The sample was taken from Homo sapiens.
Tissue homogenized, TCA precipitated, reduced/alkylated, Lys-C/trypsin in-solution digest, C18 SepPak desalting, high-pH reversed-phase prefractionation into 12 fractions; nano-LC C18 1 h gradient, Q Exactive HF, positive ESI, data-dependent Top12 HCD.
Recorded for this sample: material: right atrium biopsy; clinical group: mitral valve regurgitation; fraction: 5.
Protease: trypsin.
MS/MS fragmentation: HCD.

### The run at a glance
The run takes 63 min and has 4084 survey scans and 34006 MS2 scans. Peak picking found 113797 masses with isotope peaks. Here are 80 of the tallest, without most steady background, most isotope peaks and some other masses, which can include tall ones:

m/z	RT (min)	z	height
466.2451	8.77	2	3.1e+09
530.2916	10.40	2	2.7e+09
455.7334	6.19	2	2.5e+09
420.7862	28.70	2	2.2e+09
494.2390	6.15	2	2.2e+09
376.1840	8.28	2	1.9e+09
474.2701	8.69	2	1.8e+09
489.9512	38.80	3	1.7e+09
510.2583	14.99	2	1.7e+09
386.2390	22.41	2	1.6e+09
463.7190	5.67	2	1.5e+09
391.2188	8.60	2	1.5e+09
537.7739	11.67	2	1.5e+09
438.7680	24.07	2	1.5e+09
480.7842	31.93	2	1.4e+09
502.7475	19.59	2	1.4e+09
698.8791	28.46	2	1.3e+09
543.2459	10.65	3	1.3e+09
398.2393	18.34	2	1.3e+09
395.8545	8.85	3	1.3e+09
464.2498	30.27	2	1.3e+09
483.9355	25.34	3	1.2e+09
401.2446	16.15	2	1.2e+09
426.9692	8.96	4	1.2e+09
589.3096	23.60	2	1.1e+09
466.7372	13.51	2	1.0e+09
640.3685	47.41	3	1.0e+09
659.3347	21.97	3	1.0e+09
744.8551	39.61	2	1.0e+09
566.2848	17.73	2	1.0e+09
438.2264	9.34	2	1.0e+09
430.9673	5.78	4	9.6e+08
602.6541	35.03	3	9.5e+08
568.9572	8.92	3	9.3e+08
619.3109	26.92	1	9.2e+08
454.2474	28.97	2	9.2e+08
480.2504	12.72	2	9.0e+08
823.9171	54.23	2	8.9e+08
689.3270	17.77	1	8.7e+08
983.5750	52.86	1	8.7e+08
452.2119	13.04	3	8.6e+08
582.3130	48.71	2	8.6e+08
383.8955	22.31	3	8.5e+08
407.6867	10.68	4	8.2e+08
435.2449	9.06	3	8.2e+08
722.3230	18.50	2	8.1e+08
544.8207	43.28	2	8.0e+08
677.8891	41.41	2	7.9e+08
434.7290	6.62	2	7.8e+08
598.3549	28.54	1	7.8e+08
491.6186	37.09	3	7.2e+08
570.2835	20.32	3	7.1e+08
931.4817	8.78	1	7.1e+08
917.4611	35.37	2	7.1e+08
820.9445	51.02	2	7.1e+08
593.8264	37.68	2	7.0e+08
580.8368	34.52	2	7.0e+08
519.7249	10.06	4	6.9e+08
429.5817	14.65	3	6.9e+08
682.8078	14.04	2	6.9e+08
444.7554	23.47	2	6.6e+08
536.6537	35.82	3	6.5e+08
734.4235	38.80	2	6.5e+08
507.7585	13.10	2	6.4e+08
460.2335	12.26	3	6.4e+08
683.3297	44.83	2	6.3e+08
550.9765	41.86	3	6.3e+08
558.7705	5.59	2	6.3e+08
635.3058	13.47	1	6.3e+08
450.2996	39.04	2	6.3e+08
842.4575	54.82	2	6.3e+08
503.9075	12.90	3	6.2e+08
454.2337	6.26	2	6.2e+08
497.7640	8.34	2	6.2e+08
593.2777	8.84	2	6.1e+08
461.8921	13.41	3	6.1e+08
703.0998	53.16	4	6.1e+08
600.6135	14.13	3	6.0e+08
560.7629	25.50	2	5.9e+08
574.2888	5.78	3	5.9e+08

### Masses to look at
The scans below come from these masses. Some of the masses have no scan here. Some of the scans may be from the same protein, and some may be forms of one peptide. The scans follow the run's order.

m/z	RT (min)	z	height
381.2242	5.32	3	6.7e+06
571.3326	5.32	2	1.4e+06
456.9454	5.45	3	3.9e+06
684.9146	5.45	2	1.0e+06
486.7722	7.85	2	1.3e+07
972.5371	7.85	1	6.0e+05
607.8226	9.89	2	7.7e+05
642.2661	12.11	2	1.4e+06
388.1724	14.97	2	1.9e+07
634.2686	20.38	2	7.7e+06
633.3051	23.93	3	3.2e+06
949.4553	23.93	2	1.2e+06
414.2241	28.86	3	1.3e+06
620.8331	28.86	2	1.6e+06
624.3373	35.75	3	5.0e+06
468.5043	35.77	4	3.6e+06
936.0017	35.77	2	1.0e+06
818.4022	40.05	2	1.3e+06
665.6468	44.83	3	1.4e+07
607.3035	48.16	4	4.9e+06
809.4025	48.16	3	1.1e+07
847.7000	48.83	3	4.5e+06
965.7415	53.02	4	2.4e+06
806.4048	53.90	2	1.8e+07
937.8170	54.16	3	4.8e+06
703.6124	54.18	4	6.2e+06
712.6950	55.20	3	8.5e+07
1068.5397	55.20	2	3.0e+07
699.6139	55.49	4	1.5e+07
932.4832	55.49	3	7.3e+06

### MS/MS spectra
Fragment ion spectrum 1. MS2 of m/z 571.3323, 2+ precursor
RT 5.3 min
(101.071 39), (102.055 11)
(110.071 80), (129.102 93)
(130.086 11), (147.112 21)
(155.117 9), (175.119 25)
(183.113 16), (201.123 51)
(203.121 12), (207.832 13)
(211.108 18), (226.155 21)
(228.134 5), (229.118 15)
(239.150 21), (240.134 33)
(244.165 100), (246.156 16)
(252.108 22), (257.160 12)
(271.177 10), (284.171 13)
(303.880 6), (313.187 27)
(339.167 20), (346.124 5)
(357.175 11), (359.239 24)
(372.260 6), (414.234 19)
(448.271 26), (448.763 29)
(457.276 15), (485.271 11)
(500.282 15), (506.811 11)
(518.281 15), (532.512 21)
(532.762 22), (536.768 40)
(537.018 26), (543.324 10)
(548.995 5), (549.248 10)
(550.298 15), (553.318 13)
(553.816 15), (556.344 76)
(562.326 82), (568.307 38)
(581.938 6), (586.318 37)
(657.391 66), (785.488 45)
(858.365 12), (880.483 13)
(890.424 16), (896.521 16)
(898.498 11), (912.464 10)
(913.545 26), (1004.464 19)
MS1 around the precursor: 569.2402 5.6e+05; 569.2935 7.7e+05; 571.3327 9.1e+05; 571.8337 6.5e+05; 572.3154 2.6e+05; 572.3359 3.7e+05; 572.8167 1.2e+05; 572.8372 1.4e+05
Annotated peaks: 101.071 -> imm Q, 102.055 -> a1, 129.102 -> y1-18, 130.086 -> y1-17, 147.112 -> y1, 201.123 -> a2, 211.108 -> b2-18, 226.155 -> y2-18, 228.134 -> internal VQ, 229.118 -> b2, 244.165 -> y2, 257.160 -> internal QK, 313.187 -> internal PSK, 339.167 -> b3-18, 357.175 -> b3, 372.260 -> y3, 414.234 -> internal KTPS, 448.271 -> y8-18^2, 448.763 -> y8-17^2, 457.276 -> y8^2, 485.271 -> b4, 506.811 -> y9^2, 556.344 -> y5, 562.326 -> precursor-18^2, 568.307 -> b5-18, 586.318 -> b5, 657.391 -> y6, 785.488 -> y7, 880.483 -> b8-18, 896.521 -> y8-17, 898.498 -> b8, 913.545 -> y8
Leading candidate: EVQKTPSKPK (confidence 0.99)

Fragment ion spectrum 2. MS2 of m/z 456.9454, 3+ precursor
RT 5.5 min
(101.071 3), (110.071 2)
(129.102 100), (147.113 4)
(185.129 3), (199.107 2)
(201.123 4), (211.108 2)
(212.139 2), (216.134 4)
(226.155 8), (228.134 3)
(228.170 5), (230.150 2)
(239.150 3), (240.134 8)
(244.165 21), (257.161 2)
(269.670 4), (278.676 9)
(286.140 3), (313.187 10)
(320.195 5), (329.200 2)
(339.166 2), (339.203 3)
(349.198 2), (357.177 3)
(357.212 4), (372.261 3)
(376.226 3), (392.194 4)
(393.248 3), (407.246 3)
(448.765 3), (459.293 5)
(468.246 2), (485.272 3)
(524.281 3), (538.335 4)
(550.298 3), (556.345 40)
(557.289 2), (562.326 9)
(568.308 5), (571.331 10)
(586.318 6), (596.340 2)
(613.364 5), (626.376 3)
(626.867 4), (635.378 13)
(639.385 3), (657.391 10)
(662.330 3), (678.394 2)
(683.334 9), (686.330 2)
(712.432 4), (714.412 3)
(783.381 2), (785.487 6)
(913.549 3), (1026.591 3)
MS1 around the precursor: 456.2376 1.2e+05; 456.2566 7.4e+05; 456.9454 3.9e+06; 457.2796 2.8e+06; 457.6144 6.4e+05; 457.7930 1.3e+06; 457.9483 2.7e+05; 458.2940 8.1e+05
Relative to scan 1, this peptide measures about 227.16 Da heavier. The peaks in common include scan 1's y1, y2, y3, y5, y6, y7 and y8. Moved by the same mass: that scan's b4 to 712.432 (b6 here).
Annotated peaks: 101.071 -> imm Q, 129.102 -> y1-18, 147.113 -> y1, 199.107 -> internal TP, 216.134 -> internal SK, 226.155 -> y2-18, 228.134 -> internal VQ, 228.170 -> b2, 230.150 -> y4^2, 244.165 -> y2, 257.161 -> internal QK, 269.670 -> y5-18^2, 278.676 -> y5^2, 286.140 -> internal TPS, 313.187 -> internal PSK, 320.195 -> y6-18^2, 329.200 -> y6^2, 339.166 -> internal EVQ-18, 339.203 -> b3-18, 357.177 -> internal EVQ, 357.212 -> b3, 372.261 -> y3, 393.248 -> y7^2, 407.246 -> b7^2, 448.765 -> y8-17^2, 459.293 -> y4, 485.272 -> internal KEVQ, 538.335 -> y5-18, 556.345 -> y5, 562.326 -> y10-18^2, 571.331 -> y10^2, 626.376 -> y11-18^2, 626.867 -> y11-17^2, 635.378 -> y11^2, 639.385 -> y6-18, 657.391 -> y6, 712.432 -> b6, 785.487 -> y7, 913.549 -> y8
Leading candidate: VKEVQKTPSKPK (confidence 0.99)

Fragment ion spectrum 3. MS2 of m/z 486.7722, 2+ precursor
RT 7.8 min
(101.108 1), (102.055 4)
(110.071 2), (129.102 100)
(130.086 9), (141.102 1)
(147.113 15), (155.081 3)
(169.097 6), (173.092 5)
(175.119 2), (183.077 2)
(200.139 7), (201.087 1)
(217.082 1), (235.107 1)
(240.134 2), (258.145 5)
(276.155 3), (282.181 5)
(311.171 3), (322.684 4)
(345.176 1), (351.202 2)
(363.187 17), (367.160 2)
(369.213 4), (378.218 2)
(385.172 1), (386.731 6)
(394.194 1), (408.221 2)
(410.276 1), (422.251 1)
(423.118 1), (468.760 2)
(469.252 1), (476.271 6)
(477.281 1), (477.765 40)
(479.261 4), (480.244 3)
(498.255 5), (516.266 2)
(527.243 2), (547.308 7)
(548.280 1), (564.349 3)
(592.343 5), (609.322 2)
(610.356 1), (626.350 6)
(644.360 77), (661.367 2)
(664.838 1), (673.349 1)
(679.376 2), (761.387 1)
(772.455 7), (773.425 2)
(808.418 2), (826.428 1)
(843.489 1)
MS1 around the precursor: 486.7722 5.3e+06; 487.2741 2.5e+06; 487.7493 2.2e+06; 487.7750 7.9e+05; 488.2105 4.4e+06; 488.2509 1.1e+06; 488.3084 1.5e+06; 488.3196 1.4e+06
Annotated peaks: 101.108 -> imm K, 102.055 -> a1, 129.102 -> y1-18, 130.086 -> y1-17, 141.102 -> internal PA-28, 147.113 -> y1, 169.097 -> internal PA, 173.092 -> a2, 183.077 -> b2-18, 200.139 -> internal AK, 201.087 -> b2, 217.082 -> internal SE, 240.134 -> b5-18^2, 258.145 -> y2-18, 276.155 -> y2, 282.181 -> internal PAI, 311.171 -> b3-18, 322.684 -> y6^2, 345.176 -> y3-18, 363.187 -> y3, 369.213 -> internal PAIS, 378.218 -> y7-17^2, 386.731 -> y7^2, 408.221 -> b4-18, 410.276 -> internal KPAI, 422.251 -> y8^2, 476.271 -> y4, 477.765 -> precursor-18^2, 479.261 -> b5-18, 480.244 -> b5-17, 498.255 -> internal PAISE, 547.308 -> y5, 592.343 -> b6-18, 610.356 -> b6, 626.350 -> y6-18, 644.360 -> y6, 679.376 -> b7-18, 772.455 -> y7, 808.418 -> b8-18, 826.428 -> b8, 843.489 -> y8
Leading candidate: EAKPAISEK (confidence 0.99)

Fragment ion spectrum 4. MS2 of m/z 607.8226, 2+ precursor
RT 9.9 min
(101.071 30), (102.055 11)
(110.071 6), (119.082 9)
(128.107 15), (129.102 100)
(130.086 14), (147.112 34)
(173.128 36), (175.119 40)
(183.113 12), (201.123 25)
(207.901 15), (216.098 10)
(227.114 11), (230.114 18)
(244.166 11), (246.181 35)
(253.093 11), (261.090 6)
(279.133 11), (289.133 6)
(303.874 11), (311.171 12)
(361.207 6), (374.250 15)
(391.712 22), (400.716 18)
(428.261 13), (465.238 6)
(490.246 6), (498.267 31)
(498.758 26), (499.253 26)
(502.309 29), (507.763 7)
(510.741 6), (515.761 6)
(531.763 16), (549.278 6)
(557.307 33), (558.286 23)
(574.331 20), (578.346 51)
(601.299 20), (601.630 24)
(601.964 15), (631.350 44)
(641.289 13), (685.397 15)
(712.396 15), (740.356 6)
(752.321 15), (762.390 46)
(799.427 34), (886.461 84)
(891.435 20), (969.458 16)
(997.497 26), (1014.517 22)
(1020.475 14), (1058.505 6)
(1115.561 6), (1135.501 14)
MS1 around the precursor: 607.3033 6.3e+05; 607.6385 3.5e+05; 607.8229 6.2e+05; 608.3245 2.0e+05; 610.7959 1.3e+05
Annotated peaks: 101.071 -> imm Q, 110.071 -> imm H, 129.102 -> y1-18, 130.086 -> y1-17, 147.112 -> y1, 173.128 -> a2, 183.113 -> b2-18, 201.123 -> b2, 246.181 -> y2, 311.171 -> b3-18, 361.207 -> y3, 498.267 -> y4, 498.758 -> y9-18^2, 499.253 -> y9-17^2, 507.763 -> y9^2, 549.278 -> y10-18^2, 558.286 -> y10^2, 712.396 -> y6, 799.427 -> y7, 886.461 -> y8, 969.458 -> b9, 997.497 -> y9-17, 1014.517 -> y9, 1115.561 -> y10
Leading candidate: VTQSSTIHDVK (confidence 0.99)

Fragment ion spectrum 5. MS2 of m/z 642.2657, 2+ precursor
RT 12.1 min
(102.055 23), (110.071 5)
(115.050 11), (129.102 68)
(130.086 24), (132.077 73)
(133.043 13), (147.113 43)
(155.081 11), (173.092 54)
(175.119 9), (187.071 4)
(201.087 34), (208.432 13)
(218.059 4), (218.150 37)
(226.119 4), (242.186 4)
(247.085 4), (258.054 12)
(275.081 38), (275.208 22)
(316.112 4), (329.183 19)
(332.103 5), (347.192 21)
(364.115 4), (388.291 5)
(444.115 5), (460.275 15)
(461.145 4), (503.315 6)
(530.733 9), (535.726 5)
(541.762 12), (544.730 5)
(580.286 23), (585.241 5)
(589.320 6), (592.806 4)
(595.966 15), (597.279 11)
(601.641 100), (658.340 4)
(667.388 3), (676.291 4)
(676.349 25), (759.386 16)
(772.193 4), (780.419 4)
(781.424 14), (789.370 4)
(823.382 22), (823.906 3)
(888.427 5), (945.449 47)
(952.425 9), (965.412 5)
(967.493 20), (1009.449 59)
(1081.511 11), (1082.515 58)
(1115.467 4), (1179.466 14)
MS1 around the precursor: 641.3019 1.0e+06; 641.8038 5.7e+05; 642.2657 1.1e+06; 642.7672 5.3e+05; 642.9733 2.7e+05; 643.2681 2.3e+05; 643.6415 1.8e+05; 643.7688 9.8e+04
Annotated peaks: 102.055 -> imm E, 129.102 -> y1-18, 130.086 -> y1-17, 133.043 -> imm C(cam), 147.113 -> y1, 218.150 -> y2, 247.085 -> a2, 258.054 -> b2-17, 275.081 -> b2, 329.183 -> y3-18, 332.103 -> b3, 347.192 -> y3, 364.115 -> internal EM(ox)S, 444.115 -> b4-17, 460.275 -> y4, 461.145 -> b4, 585.241 -> y10^2, 589.320 -> y5, 658.340 -> y6-18, 676.349 -> y6, 759.386 -> y7-64, 823.382 -> y7, 888.427 -> y8-64, 945.449 -> y9-64, 952.425 -> y8, 1009.449 -> y9
Leading candidate: NC(cam)GEM(ox)SEIEAK (confidence 0.99)
Another precursor seems to contribute: AEDGENYDIKK (2+), giving 201.087 -> b2, 275.208 -> y2, 316.112 -> b3, 388.291 -> y3, 503.315 -> y4, 780.419 -> y6, 1081.511 -> y9

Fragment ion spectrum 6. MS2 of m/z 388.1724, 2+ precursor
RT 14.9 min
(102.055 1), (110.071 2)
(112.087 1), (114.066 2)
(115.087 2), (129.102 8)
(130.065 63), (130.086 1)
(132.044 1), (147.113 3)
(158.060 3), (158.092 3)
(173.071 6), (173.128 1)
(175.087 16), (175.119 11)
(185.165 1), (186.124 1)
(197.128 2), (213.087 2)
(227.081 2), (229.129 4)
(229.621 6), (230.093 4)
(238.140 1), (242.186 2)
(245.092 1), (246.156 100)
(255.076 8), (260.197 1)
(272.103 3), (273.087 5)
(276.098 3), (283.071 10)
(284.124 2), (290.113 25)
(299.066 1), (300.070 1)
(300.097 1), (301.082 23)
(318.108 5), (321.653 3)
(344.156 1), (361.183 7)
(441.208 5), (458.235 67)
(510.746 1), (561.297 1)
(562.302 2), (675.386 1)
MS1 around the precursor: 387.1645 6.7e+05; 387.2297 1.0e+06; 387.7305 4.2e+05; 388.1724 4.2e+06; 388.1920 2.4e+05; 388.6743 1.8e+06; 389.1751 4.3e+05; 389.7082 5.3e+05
Annotated peaks: no ion series assigned
Leading candidate: no reliable match

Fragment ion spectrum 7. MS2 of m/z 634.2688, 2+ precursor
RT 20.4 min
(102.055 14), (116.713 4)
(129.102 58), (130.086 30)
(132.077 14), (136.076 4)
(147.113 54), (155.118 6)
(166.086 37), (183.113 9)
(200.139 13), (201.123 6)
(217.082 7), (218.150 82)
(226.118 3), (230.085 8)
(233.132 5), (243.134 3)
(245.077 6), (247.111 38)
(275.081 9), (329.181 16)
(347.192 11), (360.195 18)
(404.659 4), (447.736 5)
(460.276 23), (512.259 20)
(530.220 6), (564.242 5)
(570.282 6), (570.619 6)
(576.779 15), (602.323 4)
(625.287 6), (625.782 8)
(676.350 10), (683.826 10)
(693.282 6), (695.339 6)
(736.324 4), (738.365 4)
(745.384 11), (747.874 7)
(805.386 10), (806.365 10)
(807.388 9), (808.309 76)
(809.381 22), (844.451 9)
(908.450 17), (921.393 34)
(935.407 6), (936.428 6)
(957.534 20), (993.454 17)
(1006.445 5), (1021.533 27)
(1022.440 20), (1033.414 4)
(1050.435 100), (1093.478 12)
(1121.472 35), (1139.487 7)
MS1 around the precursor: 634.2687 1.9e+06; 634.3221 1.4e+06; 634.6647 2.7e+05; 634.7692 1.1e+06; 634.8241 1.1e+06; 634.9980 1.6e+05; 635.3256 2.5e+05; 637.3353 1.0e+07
Against scan 5, the neutral mass is about 15.99 Da lighter. Recurring here: scan 5's b2, y1, y2, y3, y4 and y6. Moved by the same mass: scan 5's y7 to 807.388, y8 to 936.428, y9 to 993.454.
Annotated peaks: 102.055 -> imm E, 129.102 -> y1-18, 130.086 -> y1-17, 147.113 -> y1, 200.139 -> y2-18, 201.123 -> y2-17, 218.150 -> y2, 275.081 -> b2, 329.181 -> y3-18, 347.192 -> y3, 460.276 -> y4, 676.350 -> y6, 807.388 -> y7, 936.428 -> y8, 993.454 -> y9
Leading candidate: NC(cam)GEMSEIEAK (confidence 0.99)

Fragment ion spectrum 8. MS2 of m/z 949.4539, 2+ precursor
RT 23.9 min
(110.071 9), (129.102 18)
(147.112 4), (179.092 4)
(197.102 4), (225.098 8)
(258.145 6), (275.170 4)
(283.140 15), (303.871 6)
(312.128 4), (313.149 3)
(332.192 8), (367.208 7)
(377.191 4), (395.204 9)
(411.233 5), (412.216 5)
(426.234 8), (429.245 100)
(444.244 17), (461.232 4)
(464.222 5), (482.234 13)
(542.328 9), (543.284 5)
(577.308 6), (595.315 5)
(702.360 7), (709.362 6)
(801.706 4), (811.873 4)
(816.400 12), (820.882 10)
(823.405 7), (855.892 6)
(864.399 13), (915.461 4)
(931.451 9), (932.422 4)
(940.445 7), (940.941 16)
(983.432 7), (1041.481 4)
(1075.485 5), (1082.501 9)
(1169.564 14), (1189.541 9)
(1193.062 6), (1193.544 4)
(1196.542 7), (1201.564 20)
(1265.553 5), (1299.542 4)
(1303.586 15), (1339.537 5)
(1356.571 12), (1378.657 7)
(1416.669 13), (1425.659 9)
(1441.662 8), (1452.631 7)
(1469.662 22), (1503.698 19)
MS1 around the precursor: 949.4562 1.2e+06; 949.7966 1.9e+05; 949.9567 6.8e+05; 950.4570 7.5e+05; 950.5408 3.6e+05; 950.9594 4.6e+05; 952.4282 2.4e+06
Annotated peaks: 110.071 -> imm H, 129.102 -> y1-18, 147.112 -> y1, 197.102 -> internal SH-28, 225.098 -> internal SH, 258.145 -> b3, 275.170 -> y2, 283.140 -> internal PGQ, 312.128 -> internal SHS, 332.192 -> y3, 367.208 -> a4, 377.191 -> b4-18, 395.204 -> b4, 411.233 -> y4-18, 412.216 -> y4-17, 429.245 -> y4, 464.222 -> b5-18, 482.234 -> b5, 542.328 -> y5, 577.308 -> b6-18, 595.315 -> b6, 702.360 -> y6, 709.362 -> b7, 811.873 -> y14-18^2, 816.400 -> y7, 820.882 -> y14^2, 823.405 -> b8, 855.892 -> y15-17^2, 864.399 -> y15^2, 915.461 -> y8, 940.445 -> precursor-18^2, 940.941 -> precursor-17^2, 983.432 -> b9, 1082.501 -> b10, 1189.541 -> y10, 1196.542 -> b11, 1303.586 -> y11, 1339.537 -> b12-17, 1356.571 -> b12, 1416.669 -> y12, 1441.662 -> a13, 1452.631 -> b13-17, 1469.662 -> b13, 1503.698 -> y13
Leading candidate: AVSHSLNNC(cam)VNC(cam)LPGQK (confidence 0.99)

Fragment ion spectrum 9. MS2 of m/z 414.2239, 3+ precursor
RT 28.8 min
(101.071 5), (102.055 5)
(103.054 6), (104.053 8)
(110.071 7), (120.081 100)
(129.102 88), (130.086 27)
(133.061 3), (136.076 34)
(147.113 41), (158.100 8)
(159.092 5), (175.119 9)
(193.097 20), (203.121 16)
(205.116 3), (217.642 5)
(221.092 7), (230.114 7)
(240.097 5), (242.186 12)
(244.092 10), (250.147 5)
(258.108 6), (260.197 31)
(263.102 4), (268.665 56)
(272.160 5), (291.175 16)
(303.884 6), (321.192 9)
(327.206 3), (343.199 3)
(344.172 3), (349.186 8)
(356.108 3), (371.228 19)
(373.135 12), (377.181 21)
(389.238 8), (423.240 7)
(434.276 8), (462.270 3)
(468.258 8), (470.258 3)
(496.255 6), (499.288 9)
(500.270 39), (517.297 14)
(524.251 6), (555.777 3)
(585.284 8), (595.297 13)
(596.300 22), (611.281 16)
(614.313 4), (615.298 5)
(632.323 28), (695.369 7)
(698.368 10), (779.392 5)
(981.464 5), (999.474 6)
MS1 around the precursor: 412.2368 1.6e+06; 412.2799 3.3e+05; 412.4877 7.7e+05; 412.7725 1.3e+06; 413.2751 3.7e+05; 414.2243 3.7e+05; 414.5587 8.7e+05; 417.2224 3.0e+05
Annotated peaks: 101.071 -> imm Q, 102.055 -> imm E, 120.081 -> imm F, 129.102 -> y1-18, 130.086 -> y1-17, 136.076 -> imm Y, 147.113 -> y1, 193.097 -> internal GY-28, 221.092 -> internal GY, 230.114 -> internal QE-28, 240.097 -> internal QE-18, 242.186 -> b2, 244.092 -> internal DQ, 250.147 -> y4-18^2, 258.108 -> internal QE, 260.197 -> y2, 263.102 -> internal FD, 349.186 -> internal KGY, 371.228 -> y3-18, 373.135 -> internal DQE, 389.238 -> y3, 434.276 -> a4, 462.270 -> b4, 496.255 -> internal KGYF, 499.288 -> y4-18, 500.270 -> y4-17, 517.297 -> y4, 555.777 -> y9-17^2, 614.313 -> y5-18, 615.298 -> y5-17, 632.323 -> y5, 779.392 -> y6, 981.464 -> b8, 999.474 -> y8
Leading candidate: IKGYFDQELK (confidence 0.99)

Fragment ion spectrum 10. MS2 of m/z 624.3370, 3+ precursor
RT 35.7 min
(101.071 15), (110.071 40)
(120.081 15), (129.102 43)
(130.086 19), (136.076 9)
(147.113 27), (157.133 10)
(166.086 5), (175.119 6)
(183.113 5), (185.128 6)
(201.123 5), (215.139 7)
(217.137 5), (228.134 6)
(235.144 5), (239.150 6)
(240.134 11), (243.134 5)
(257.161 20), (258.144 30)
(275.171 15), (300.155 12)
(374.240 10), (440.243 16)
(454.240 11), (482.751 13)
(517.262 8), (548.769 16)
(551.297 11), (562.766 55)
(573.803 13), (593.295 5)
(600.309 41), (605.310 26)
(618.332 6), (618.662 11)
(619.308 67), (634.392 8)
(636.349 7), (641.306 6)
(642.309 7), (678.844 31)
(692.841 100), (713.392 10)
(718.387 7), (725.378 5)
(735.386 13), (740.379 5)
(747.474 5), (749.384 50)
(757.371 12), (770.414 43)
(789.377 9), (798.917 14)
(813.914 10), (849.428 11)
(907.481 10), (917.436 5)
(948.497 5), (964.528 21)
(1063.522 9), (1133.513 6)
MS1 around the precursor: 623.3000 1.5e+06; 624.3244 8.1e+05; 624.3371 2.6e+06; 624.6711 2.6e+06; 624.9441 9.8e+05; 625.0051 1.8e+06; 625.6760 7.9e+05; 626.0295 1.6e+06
Annotated peaks: 101.071 -> imm Q, 110.071 -> imm H, 120.081 -> imm F, 129.102 -> y1-18, 130.086 -> y1-17, 147.113 -> y1, 228.134 -> internal VQ, 257.161 -> y2-18, 258.144 -> y2-17, 275.171 -> y2, 374.240 -> y3, 454.240 -> b8^2, 482.751 -> b9^2, 551.297 -> y9^2, 562.766 -> b10^2, 600.309 -> b5, 618.332 -> precursor-18^3, 618.662 -> precursor-17^3, 619.308 -> b11^2, 634.392 -> y5, 636.349 -> y11^2, 692.841 -> b12^2, 713.392 -> b6, 740.379 -> b13-18^2, 747.474 -> y6, 749.384 -> b13^2, 770.414 -> b7, 798.917 -> b14^2, 907.481 -> b8, 964.528 -> y8
Leading candidate: TRVQDLGHGC(cam)IFLVQK (confidence 0.98)

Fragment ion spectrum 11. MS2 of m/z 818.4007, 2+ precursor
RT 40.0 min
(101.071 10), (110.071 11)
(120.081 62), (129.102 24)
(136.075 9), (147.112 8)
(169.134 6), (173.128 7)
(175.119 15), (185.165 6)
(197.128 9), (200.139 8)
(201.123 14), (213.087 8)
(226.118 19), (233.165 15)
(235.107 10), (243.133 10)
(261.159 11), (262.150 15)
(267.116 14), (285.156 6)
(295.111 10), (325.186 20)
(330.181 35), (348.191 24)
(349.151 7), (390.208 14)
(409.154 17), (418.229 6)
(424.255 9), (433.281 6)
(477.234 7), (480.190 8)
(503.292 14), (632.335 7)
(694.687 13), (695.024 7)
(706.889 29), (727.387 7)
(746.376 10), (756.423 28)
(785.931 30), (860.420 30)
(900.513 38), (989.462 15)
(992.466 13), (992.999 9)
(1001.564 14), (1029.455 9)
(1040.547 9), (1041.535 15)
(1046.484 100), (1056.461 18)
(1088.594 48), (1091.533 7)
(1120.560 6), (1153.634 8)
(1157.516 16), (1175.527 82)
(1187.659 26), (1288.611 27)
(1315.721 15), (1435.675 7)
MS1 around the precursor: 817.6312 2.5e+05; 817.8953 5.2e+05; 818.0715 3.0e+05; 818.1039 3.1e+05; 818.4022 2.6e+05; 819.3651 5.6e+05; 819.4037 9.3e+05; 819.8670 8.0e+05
Annotated peaks: 101.071 -> imm Q, 120.081 -> imm F, 173.128 -> a2, 175.119 -> y1, 201.123 -> b2, 233.165 -> internal FL-28, 235.107 -> internal SF, 243.133 -> internal LE, 261.159 -> internal FL, 262.150 -> y2, 330.181 -> b3-18, 348.191 -> b3, 390.208 -> y3, 477.234 -> internal SFLE, 503.292 -> y4, 632.335 -> y5, 746.376 -> y6, 860.420 -> y7, 989.462 -> y8, 1029.455 -> y9-17, 1046.484 -> y9, 1157.516 -> y10-18, 1175.527 -> y10, 1288.611 -> y11, 1435.675 -> y12
Leading candidate: ISFLEGENNELQSR (confidence 0.99)

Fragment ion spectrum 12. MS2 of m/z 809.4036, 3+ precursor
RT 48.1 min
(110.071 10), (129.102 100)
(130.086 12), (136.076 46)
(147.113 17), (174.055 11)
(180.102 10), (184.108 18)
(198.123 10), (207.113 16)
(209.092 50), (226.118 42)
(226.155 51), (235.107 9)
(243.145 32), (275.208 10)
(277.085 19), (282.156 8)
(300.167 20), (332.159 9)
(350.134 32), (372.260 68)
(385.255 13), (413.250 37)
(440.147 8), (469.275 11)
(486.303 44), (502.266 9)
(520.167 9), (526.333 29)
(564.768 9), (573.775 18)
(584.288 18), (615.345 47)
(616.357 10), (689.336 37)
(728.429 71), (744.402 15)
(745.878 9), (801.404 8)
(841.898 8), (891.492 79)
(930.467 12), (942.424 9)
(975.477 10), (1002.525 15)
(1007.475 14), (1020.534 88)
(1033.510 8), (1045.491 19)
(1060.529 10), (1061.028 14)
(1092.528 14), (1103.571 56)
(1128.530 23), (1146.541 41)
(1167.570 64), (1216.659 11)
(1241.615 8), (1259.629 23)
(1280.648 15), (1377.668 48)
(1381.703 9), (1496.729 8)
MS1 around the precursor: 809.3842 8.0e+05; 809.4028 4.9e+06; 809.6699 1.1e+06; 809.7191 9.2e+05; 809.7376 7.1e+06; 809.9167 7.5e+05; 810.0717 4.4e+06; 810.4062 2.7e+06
Annotated peaks: 129.102 -> y1-18, 130.086 -> y1-17, 136.076 -> imm Y, 147.113 -> y1, 198.123 -> b4-18^2, 226.118 -> b2-17, 226.155 -> internal PK, 243.145 -> b2, 275.208 -> y2, 277.085 -> internal M(ox)E, 282.156 -> b3-18, 300.167 -> b3, 332.159 -> internal IW(diox), 372.260 -> y3, 385.255 -> a4, 413.250 -> b4, 440.147 -> internal M(ox)EY, 469.275 -> y4-17, 486.303 -> y4, 502.266 -> internal GIIW(diox), 520.167 -> internal W(diox)GED, 526.333 -> b5, 564.768 -> b10-18^2, 573.775 -> b10^2, 584.288 -> y9^2, 615.345 -> y5, 728.429 -> y6, 744.402 -> b6, 841.898 -> y14^2, 891.492 -> y7, 930.467 -> b8, 942.424 -> y15-17^2, 975.477 -> y16-64^2, 1002.525 -> y8-18, 1007.475 -> y16^2, 1020.534 -> y8, 1045.491 -> b9, 1060.529 -> y18-64^2, 1061.028 -> y18-64^2+i, 1092.528 -> y18^2, 1103.571 -> y9-64, 1128.530 -> b10-18, 1146.541 -> b10, 1167.570 -> y9, 1216.659 -> y10-64, 1241.615 -> b11-18, 1259.629 -> b11, 1280.648 -> y10, 1381.703 -> y11, 1496.729 -> y12
Leading candidate: NKGIIW(diox)GEDTLM(ox)EYLENPKK (confidence 0.90)

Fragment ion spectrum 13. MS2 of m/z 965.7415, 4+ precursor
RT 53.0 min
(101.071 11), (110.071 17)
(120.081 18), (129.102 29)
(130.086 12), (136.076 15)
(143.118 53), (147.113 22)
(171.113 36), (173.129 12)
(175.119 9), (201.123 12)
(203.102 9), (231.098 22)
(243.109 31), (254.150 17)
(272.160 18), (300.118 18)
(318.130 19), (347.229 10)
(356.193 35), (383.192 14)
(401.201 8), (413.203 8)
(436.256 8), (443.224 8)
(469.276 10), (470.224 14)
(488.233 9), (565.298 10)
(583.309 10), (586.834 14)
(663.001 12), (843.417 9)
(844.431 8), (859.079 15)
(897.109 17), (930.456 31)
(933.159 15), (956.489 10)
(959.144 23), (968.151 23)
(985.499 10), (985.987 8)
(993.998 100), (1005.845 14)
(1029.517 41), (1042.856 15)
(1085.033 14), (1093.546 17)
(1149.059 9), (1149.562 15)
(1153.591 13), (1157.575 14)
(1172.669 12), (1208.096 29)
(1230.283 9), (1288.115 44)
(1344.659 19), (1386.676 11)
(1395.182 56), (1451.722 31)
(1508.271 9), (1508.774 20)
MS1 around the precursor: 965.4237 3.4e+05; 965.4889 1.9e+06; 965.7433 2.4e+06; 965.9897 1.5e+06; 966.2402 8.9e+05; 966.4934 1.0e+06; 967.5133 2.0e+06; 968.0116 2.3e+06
Annotated peaks: 101.071 -> imm Q, 129.102 -> y1-18, 130.086 -> y1-17, 143.118 -> a2, 147.113 -> y1, 171.113 -> b2, 173.129 -> internal VT-28, 201.123 -> internal VT, 203.102 -> internal TE-28, 231.098 -> internal TE, 243.109 -> internal NQ, 254.150 -> b3-18, 272.160 -> b3, 300.118 -> internal TES-18, 318.130 -> internal TES, 347.229 -> y3, 356.193 -> internal INQ, 383.192 -> b4-18, 401.201 -> b4, 443.224 -> internal SINQ, 469.276 -> internal INQL, 470.224 -> b5-18, 488.233 -> b5, 583.309 -> b6-18, 586.834 -> y10^2, 663.001 -> y17^3, 843.417 -> b8, 859.079 -> y22^3, 930.456 -> y24^3, 968.151 -> y25^3, 993.998 -> y17^2, 1005.845 -> y26^3, 1029.517 -> y18^2, 1085.033 -> y19-17^2, 1093.546 -> y19^2, 1149.059 -> y20-17^2, 1149.562 -> y20-17^2+i, 1157.575 -> y20^2, 1172.669 -> y10, 1208.096 -> y21^2, 1288.115 -> y22^2, 1344.659 -> y23^2, 1386.676 -> y24-17^2, 1395.182 -> y24^2, 1451.722 -> y25^2, 1508.271 -> y26^2, 1508.774 -> y26^2+i
Leading candidate: AVTESINQLITLC(cam)TQQAPGQKEC(cam)DNALRELETVK as its M+2 isotope (confidence 0.99)

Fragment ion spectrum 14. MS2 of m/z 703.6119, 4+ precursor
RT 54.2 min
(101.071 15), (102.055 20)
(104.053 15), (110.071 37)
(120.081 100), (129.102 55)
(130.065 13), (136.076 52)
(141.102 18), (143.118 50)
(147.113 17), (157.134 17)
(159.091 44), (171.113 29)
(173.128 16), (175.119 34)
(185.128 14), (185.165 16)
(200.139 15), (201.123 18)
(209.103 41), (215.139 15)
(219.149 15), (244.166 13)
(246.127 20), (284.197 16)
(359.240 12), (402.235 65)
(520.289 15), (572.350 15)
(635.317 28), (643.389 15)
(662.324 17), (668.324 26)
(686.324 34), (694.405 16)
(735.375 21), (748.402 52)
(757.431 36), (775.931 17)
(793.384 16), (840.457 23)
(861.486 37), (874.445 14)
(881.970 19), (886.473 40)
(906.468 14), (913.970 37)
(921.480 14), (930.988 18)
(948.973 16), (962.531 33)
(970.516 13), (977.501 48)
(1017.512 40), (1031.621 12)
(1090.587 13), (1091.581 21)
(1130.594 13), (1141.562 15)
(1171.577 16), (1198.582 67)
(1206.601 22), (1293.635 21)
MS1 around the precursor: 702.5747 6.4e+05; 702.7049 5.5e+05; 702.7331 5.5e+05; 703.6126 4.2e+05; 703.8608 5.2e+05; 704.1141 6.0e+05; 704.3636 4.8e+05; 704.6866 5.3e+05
Annotated peaks: 102.055 -> imm E, 104.053 -> imm M, 129.102 -> y1-18, 136.076 -> imm Y, 143.118 -> a2, 147.113 -> y1, 159.091 -> imm W, 171.113 -> b2, 284.197 -> b3, 402.235 -> y4, 694.405 -> y12^2, 775.931 -> y13^2, 840.457 -> y14^2, 881.970 -> y15-64^2, 913.970 -> y15^2, 970.516 -> y16^2, 1031.621 -> y9, 1171.577 -> y20^2
Leading candidate: GIIWGEDTLM(ox)EYLENPKKYIPGTK (confidence 0.90)
Another precursor seems to contribute: LSDETLIDIMTR (2+), giving 175.119 -> y1, 201.123 -> b2, 520.289 -> y4, 635.317 -> y5, 748.402 -> y6, 861.486 -> y7, 962.531 -> y8, 1091.581 -> y9, 1206.601 -> y10, 1293.635 -> y11

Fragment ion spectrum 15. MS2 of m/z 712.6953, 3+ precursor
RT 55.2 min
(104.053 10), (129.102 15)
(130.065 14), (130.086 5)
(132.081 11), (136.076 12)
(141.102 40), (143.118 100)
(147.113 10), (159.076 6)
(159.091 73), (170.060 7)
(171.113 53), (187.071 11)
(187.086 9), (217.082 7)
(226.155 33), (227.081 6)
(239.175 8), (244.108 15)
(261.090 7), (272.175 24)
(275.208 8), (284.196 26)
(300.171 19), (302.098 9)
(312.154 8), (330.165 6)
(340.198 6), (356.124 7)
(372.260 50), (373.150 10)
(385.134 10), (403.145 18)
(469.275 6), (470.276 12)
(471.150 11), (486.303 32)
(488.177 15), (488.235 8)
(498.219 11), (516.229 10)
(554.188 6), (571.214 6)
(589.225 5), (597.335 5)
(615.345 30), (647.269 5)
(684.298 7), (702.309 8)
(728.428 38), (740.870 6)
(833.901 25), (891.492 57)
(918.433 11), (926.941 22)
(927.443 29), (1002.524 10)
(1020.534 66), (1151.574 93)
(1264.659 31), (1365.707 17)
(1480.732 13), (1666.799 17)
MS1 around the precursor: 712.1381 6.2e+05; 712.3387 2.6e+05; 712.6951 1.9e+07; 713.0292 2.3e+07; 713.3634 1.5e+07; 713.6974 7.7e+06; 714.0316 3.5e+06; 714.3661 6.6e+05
Compared with scan 14, the neutral mass is about 675.35 Da lighter. The peaks in common include scan 14's b2, b3 and y1. Moved by the same mass, divided by the ion's charge: that scan's y20^2 to 833.901 (y14^2 here).
Annotated peaks: 104.053 -> imm M, 129.102 -> y1-18, 130.086 -> y1-17, 136.076 -> imm Y, 143.118 -> a2, 147.113 -> y1, 159.076 -> internal GE-28, 159.091 -> imm W, 171.113 -> b2, 187.071 -> internal GE, 217.082 -> internal DT, 226.155 -> internal PK, 244.108 -> internal WG, 261.090 -> internal ME, 272.175 -> internal IW-28, 275.208 -> y2, 284.196 -> b3, 300.171 -> internal IW, 302.098 -> internal GED, 312.154 -> internal DTL-18, 330.165 -> internal DTL, 340.198 -> internal NPK, 372.260 -> y3, 373.150 -> internal WGE, 403.145 -> internal GEDT, 469.275 -> y4-17, 470.276 -> b4, 486.303 -> y4, 488.177 -> internal WGED, 597.335 -> y5-18, 615.345 -> y5, 728.428 -> y6, 740.870 -> y12^2, 833.901 -> y14^2, 891.492 -> y7, 918.433 -> y15-17^2, 926.941 -> y15^2, 927.443 -> y15^2+i, 1002.524 -> y8-18, 1020.534 -> y8, 1151.574 -> y9, 1264.659 -> y10, 1365.707 -> y11, 1480.732 -> y12, 1666.799 -> y14
Leading candidate: GIIWGEDTLMEYLENPKK (confidence 0.99)

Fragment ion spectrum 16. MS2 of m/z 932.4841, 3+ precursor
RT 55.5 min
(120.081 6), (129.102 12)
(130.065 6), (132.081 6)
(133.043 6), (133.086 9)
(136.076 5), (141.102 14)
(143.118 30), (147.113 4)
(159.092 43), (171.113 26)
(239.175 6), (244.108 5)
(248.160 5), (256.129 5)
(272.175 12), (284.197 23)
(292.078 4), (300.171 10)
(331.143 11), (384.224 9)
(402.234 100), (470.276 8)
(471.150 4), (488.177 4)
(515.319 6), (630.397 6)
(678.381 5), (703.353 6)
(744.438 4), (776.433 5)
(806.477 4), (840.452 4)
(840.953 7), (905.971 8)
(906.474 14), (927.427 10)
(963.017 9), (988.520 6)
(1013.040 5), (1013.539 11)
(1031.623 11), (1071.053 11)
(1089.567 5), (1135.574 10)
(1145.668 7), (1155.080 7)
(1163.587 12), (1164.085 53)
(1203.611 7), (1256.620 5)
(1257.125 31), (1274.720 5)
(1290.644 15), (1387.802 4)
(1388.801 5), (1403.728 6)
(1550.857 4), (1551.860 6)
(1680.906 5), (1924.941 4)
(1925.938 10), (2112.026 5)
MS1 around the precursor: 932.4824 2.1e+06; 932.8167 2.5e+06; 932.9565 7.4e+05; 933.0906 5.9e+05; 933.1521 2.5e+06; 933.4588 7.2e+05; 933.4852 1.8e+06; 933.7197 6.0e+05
Compared with scan 14, this peptide measures about 15.99 Da lighter. Shared peaks include scan 14's b2, b3, y1, y4, y9 and y14^2. Moved by the same mass, divided by the ion's charge: that scan's y15^2 to 905.971, y20^2 to 1163.587.
Annotated peaks: 129.102 -> y1-18, 136.076 -> imm Y, 143.118 -> a2, 147.113 -> y1, 159.092 -> imm W, 171.113 -> b2, 244.108 -> internal WG, 248.160 -> y2, 256.129 -> internal PGT, 272.175 -> internal IW-28, 284.197 -> b3, 300.171 -> internal IW, 384.224 -> y4-18, 402.234 -> y4, 470.276 -> b4, 488.177 -> internal WGED, 515.319 -> y5, 630.397 -> internal PKKYI, 678.381 -> y6, 806.477 -> y7, 840.452 -> y14^2, 840.953 -> y14^2+i, 905.971 -> y15^2, 906.474 -> y15^2+i, 1013.040 -> y17^2, 1031.623 -> y9, 1145.668 -> y10, 1155.080 -> y20-17^2, 1163.587 -> y20^2, 1256.620 -> y21^2, 1274.720 -> y11, 1387.802 -> y12, 1388.801 -> y12+i, 1550.857 -> y13, 1551.860 -> y13+i
Leading candidate: GIIWGEDTLMEYLENPKKYIPGTK (confidence 0.99)
Another precursor seems to contribute: AVC(cam)MLSNTTAIAEAWAR (2+), giving 331.143 -> b3, 703.353 -> y6, 988.520 -> y9, 1089.567 -> y10, 1203.611 -> y11, 1290.644 -> y12, 1403.728 -> y13

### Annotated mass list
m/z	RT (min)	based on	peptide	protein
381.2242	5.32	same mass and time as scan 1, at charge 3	EVQKTPSKPK	TRDN
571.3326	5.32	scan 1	EVQKTPSKPK	TRDN
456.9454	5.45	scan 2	VKEVQKTPSKPK	TRDN
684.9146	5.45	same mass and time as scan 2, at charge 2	VKEVQKTPSKPK	TRDN
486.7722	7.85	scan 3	EAKPAISEK	TRDN
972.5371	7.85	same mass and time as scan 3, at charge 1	EAKPAISEK	TRDN
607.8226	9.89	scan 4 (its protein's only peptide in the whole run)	VTQSSTIHDVK	TECRL (rests on one peptide)
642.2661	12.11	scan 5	NC(cam)GEM(ox)SEIEAK	TLN2
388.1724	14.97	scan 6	no label	-
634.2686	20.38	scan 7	NC(cam)GEMSEIEAK	TLN2
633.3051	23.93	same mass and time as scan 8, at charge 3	AVSHSLNNC(cam)VNC(cam)LPGQK	TLN2
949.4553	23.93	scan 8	AVSHSLNNC(cam)VNC(cam)LPGQK	TLN2
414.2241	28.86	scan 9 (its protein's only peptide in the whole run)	IKGYFDQELK	MRPL49 (rests on one peptide)
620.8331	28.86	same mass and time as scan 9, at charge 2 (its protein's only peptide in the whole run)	IKGYFDQELK	MRPL49 (rests on one peptide)
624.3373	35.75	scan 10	TRVQDLGHGC(cam)IFLVQK	TLN2
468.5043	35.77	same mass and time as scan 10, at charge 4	TRVQDLGHGC(cam)IFLVQK	TLN2
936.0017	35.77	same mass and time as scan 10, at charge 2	TRVQDLGHGC(cam)IFLVQK	TLN2
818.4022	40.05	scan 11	ISFLEGENNELQSR	MYZAP
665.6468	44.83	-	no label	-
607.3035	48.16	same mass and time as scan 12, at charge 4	NKGIIW(diox)GEDTLM(ox)EYLENPKK	CYCS
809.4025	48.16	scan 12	NKGIIW(diox)GEDTLM(ox)EYLENPKK	CYCS
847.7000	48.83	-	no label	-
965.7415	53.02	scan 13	AVTESINQLITLC(cam)TQQAPGQKEC(cam)DNALRELETVK as its M+2 isotope	TLN2
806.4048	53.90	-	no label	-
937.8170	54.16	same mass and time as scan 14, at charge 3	GIIWGEDTLM(ox)EYLENPKKYIPGTK	CYCS
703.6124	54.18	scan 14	GIIWGEDTLM(ox)EYLENPKKYIPGTK	CYCS
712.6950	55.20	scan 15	GIIWGEDTLMEYLENPKK	CYCS
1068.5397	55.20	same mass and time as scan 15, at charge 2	GIIWGEDTLMEYLENPKK	CYCS
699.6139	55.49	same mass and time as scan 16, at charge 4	GIIWGEDTLMEYLENPKKYIPGTK	CYCS
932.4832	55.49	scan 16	GIIWGEDTLMEYLENPKKYIPGTK	CYCS

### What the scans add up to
- Scans 1, 2 and 3: 3 peptides of Triadin (TRDN, Q13061). These scans cover residues 237-248 and 529-537 of its 729 residues.
- Scans 5, 7, 8, 10 and 13: 4 peptides of Talin-2 (TLN2, Q9Y4G6). These scans cover residues 288-298, 1193-1209, 1343-1376 and 1919-1934 of its 2542 residues.
- Scans 12, 14, 15 and 16: 3 peptides of Cytochrome c (CYCS, P99999). These scans cover residues 55-80 of its 105 residues.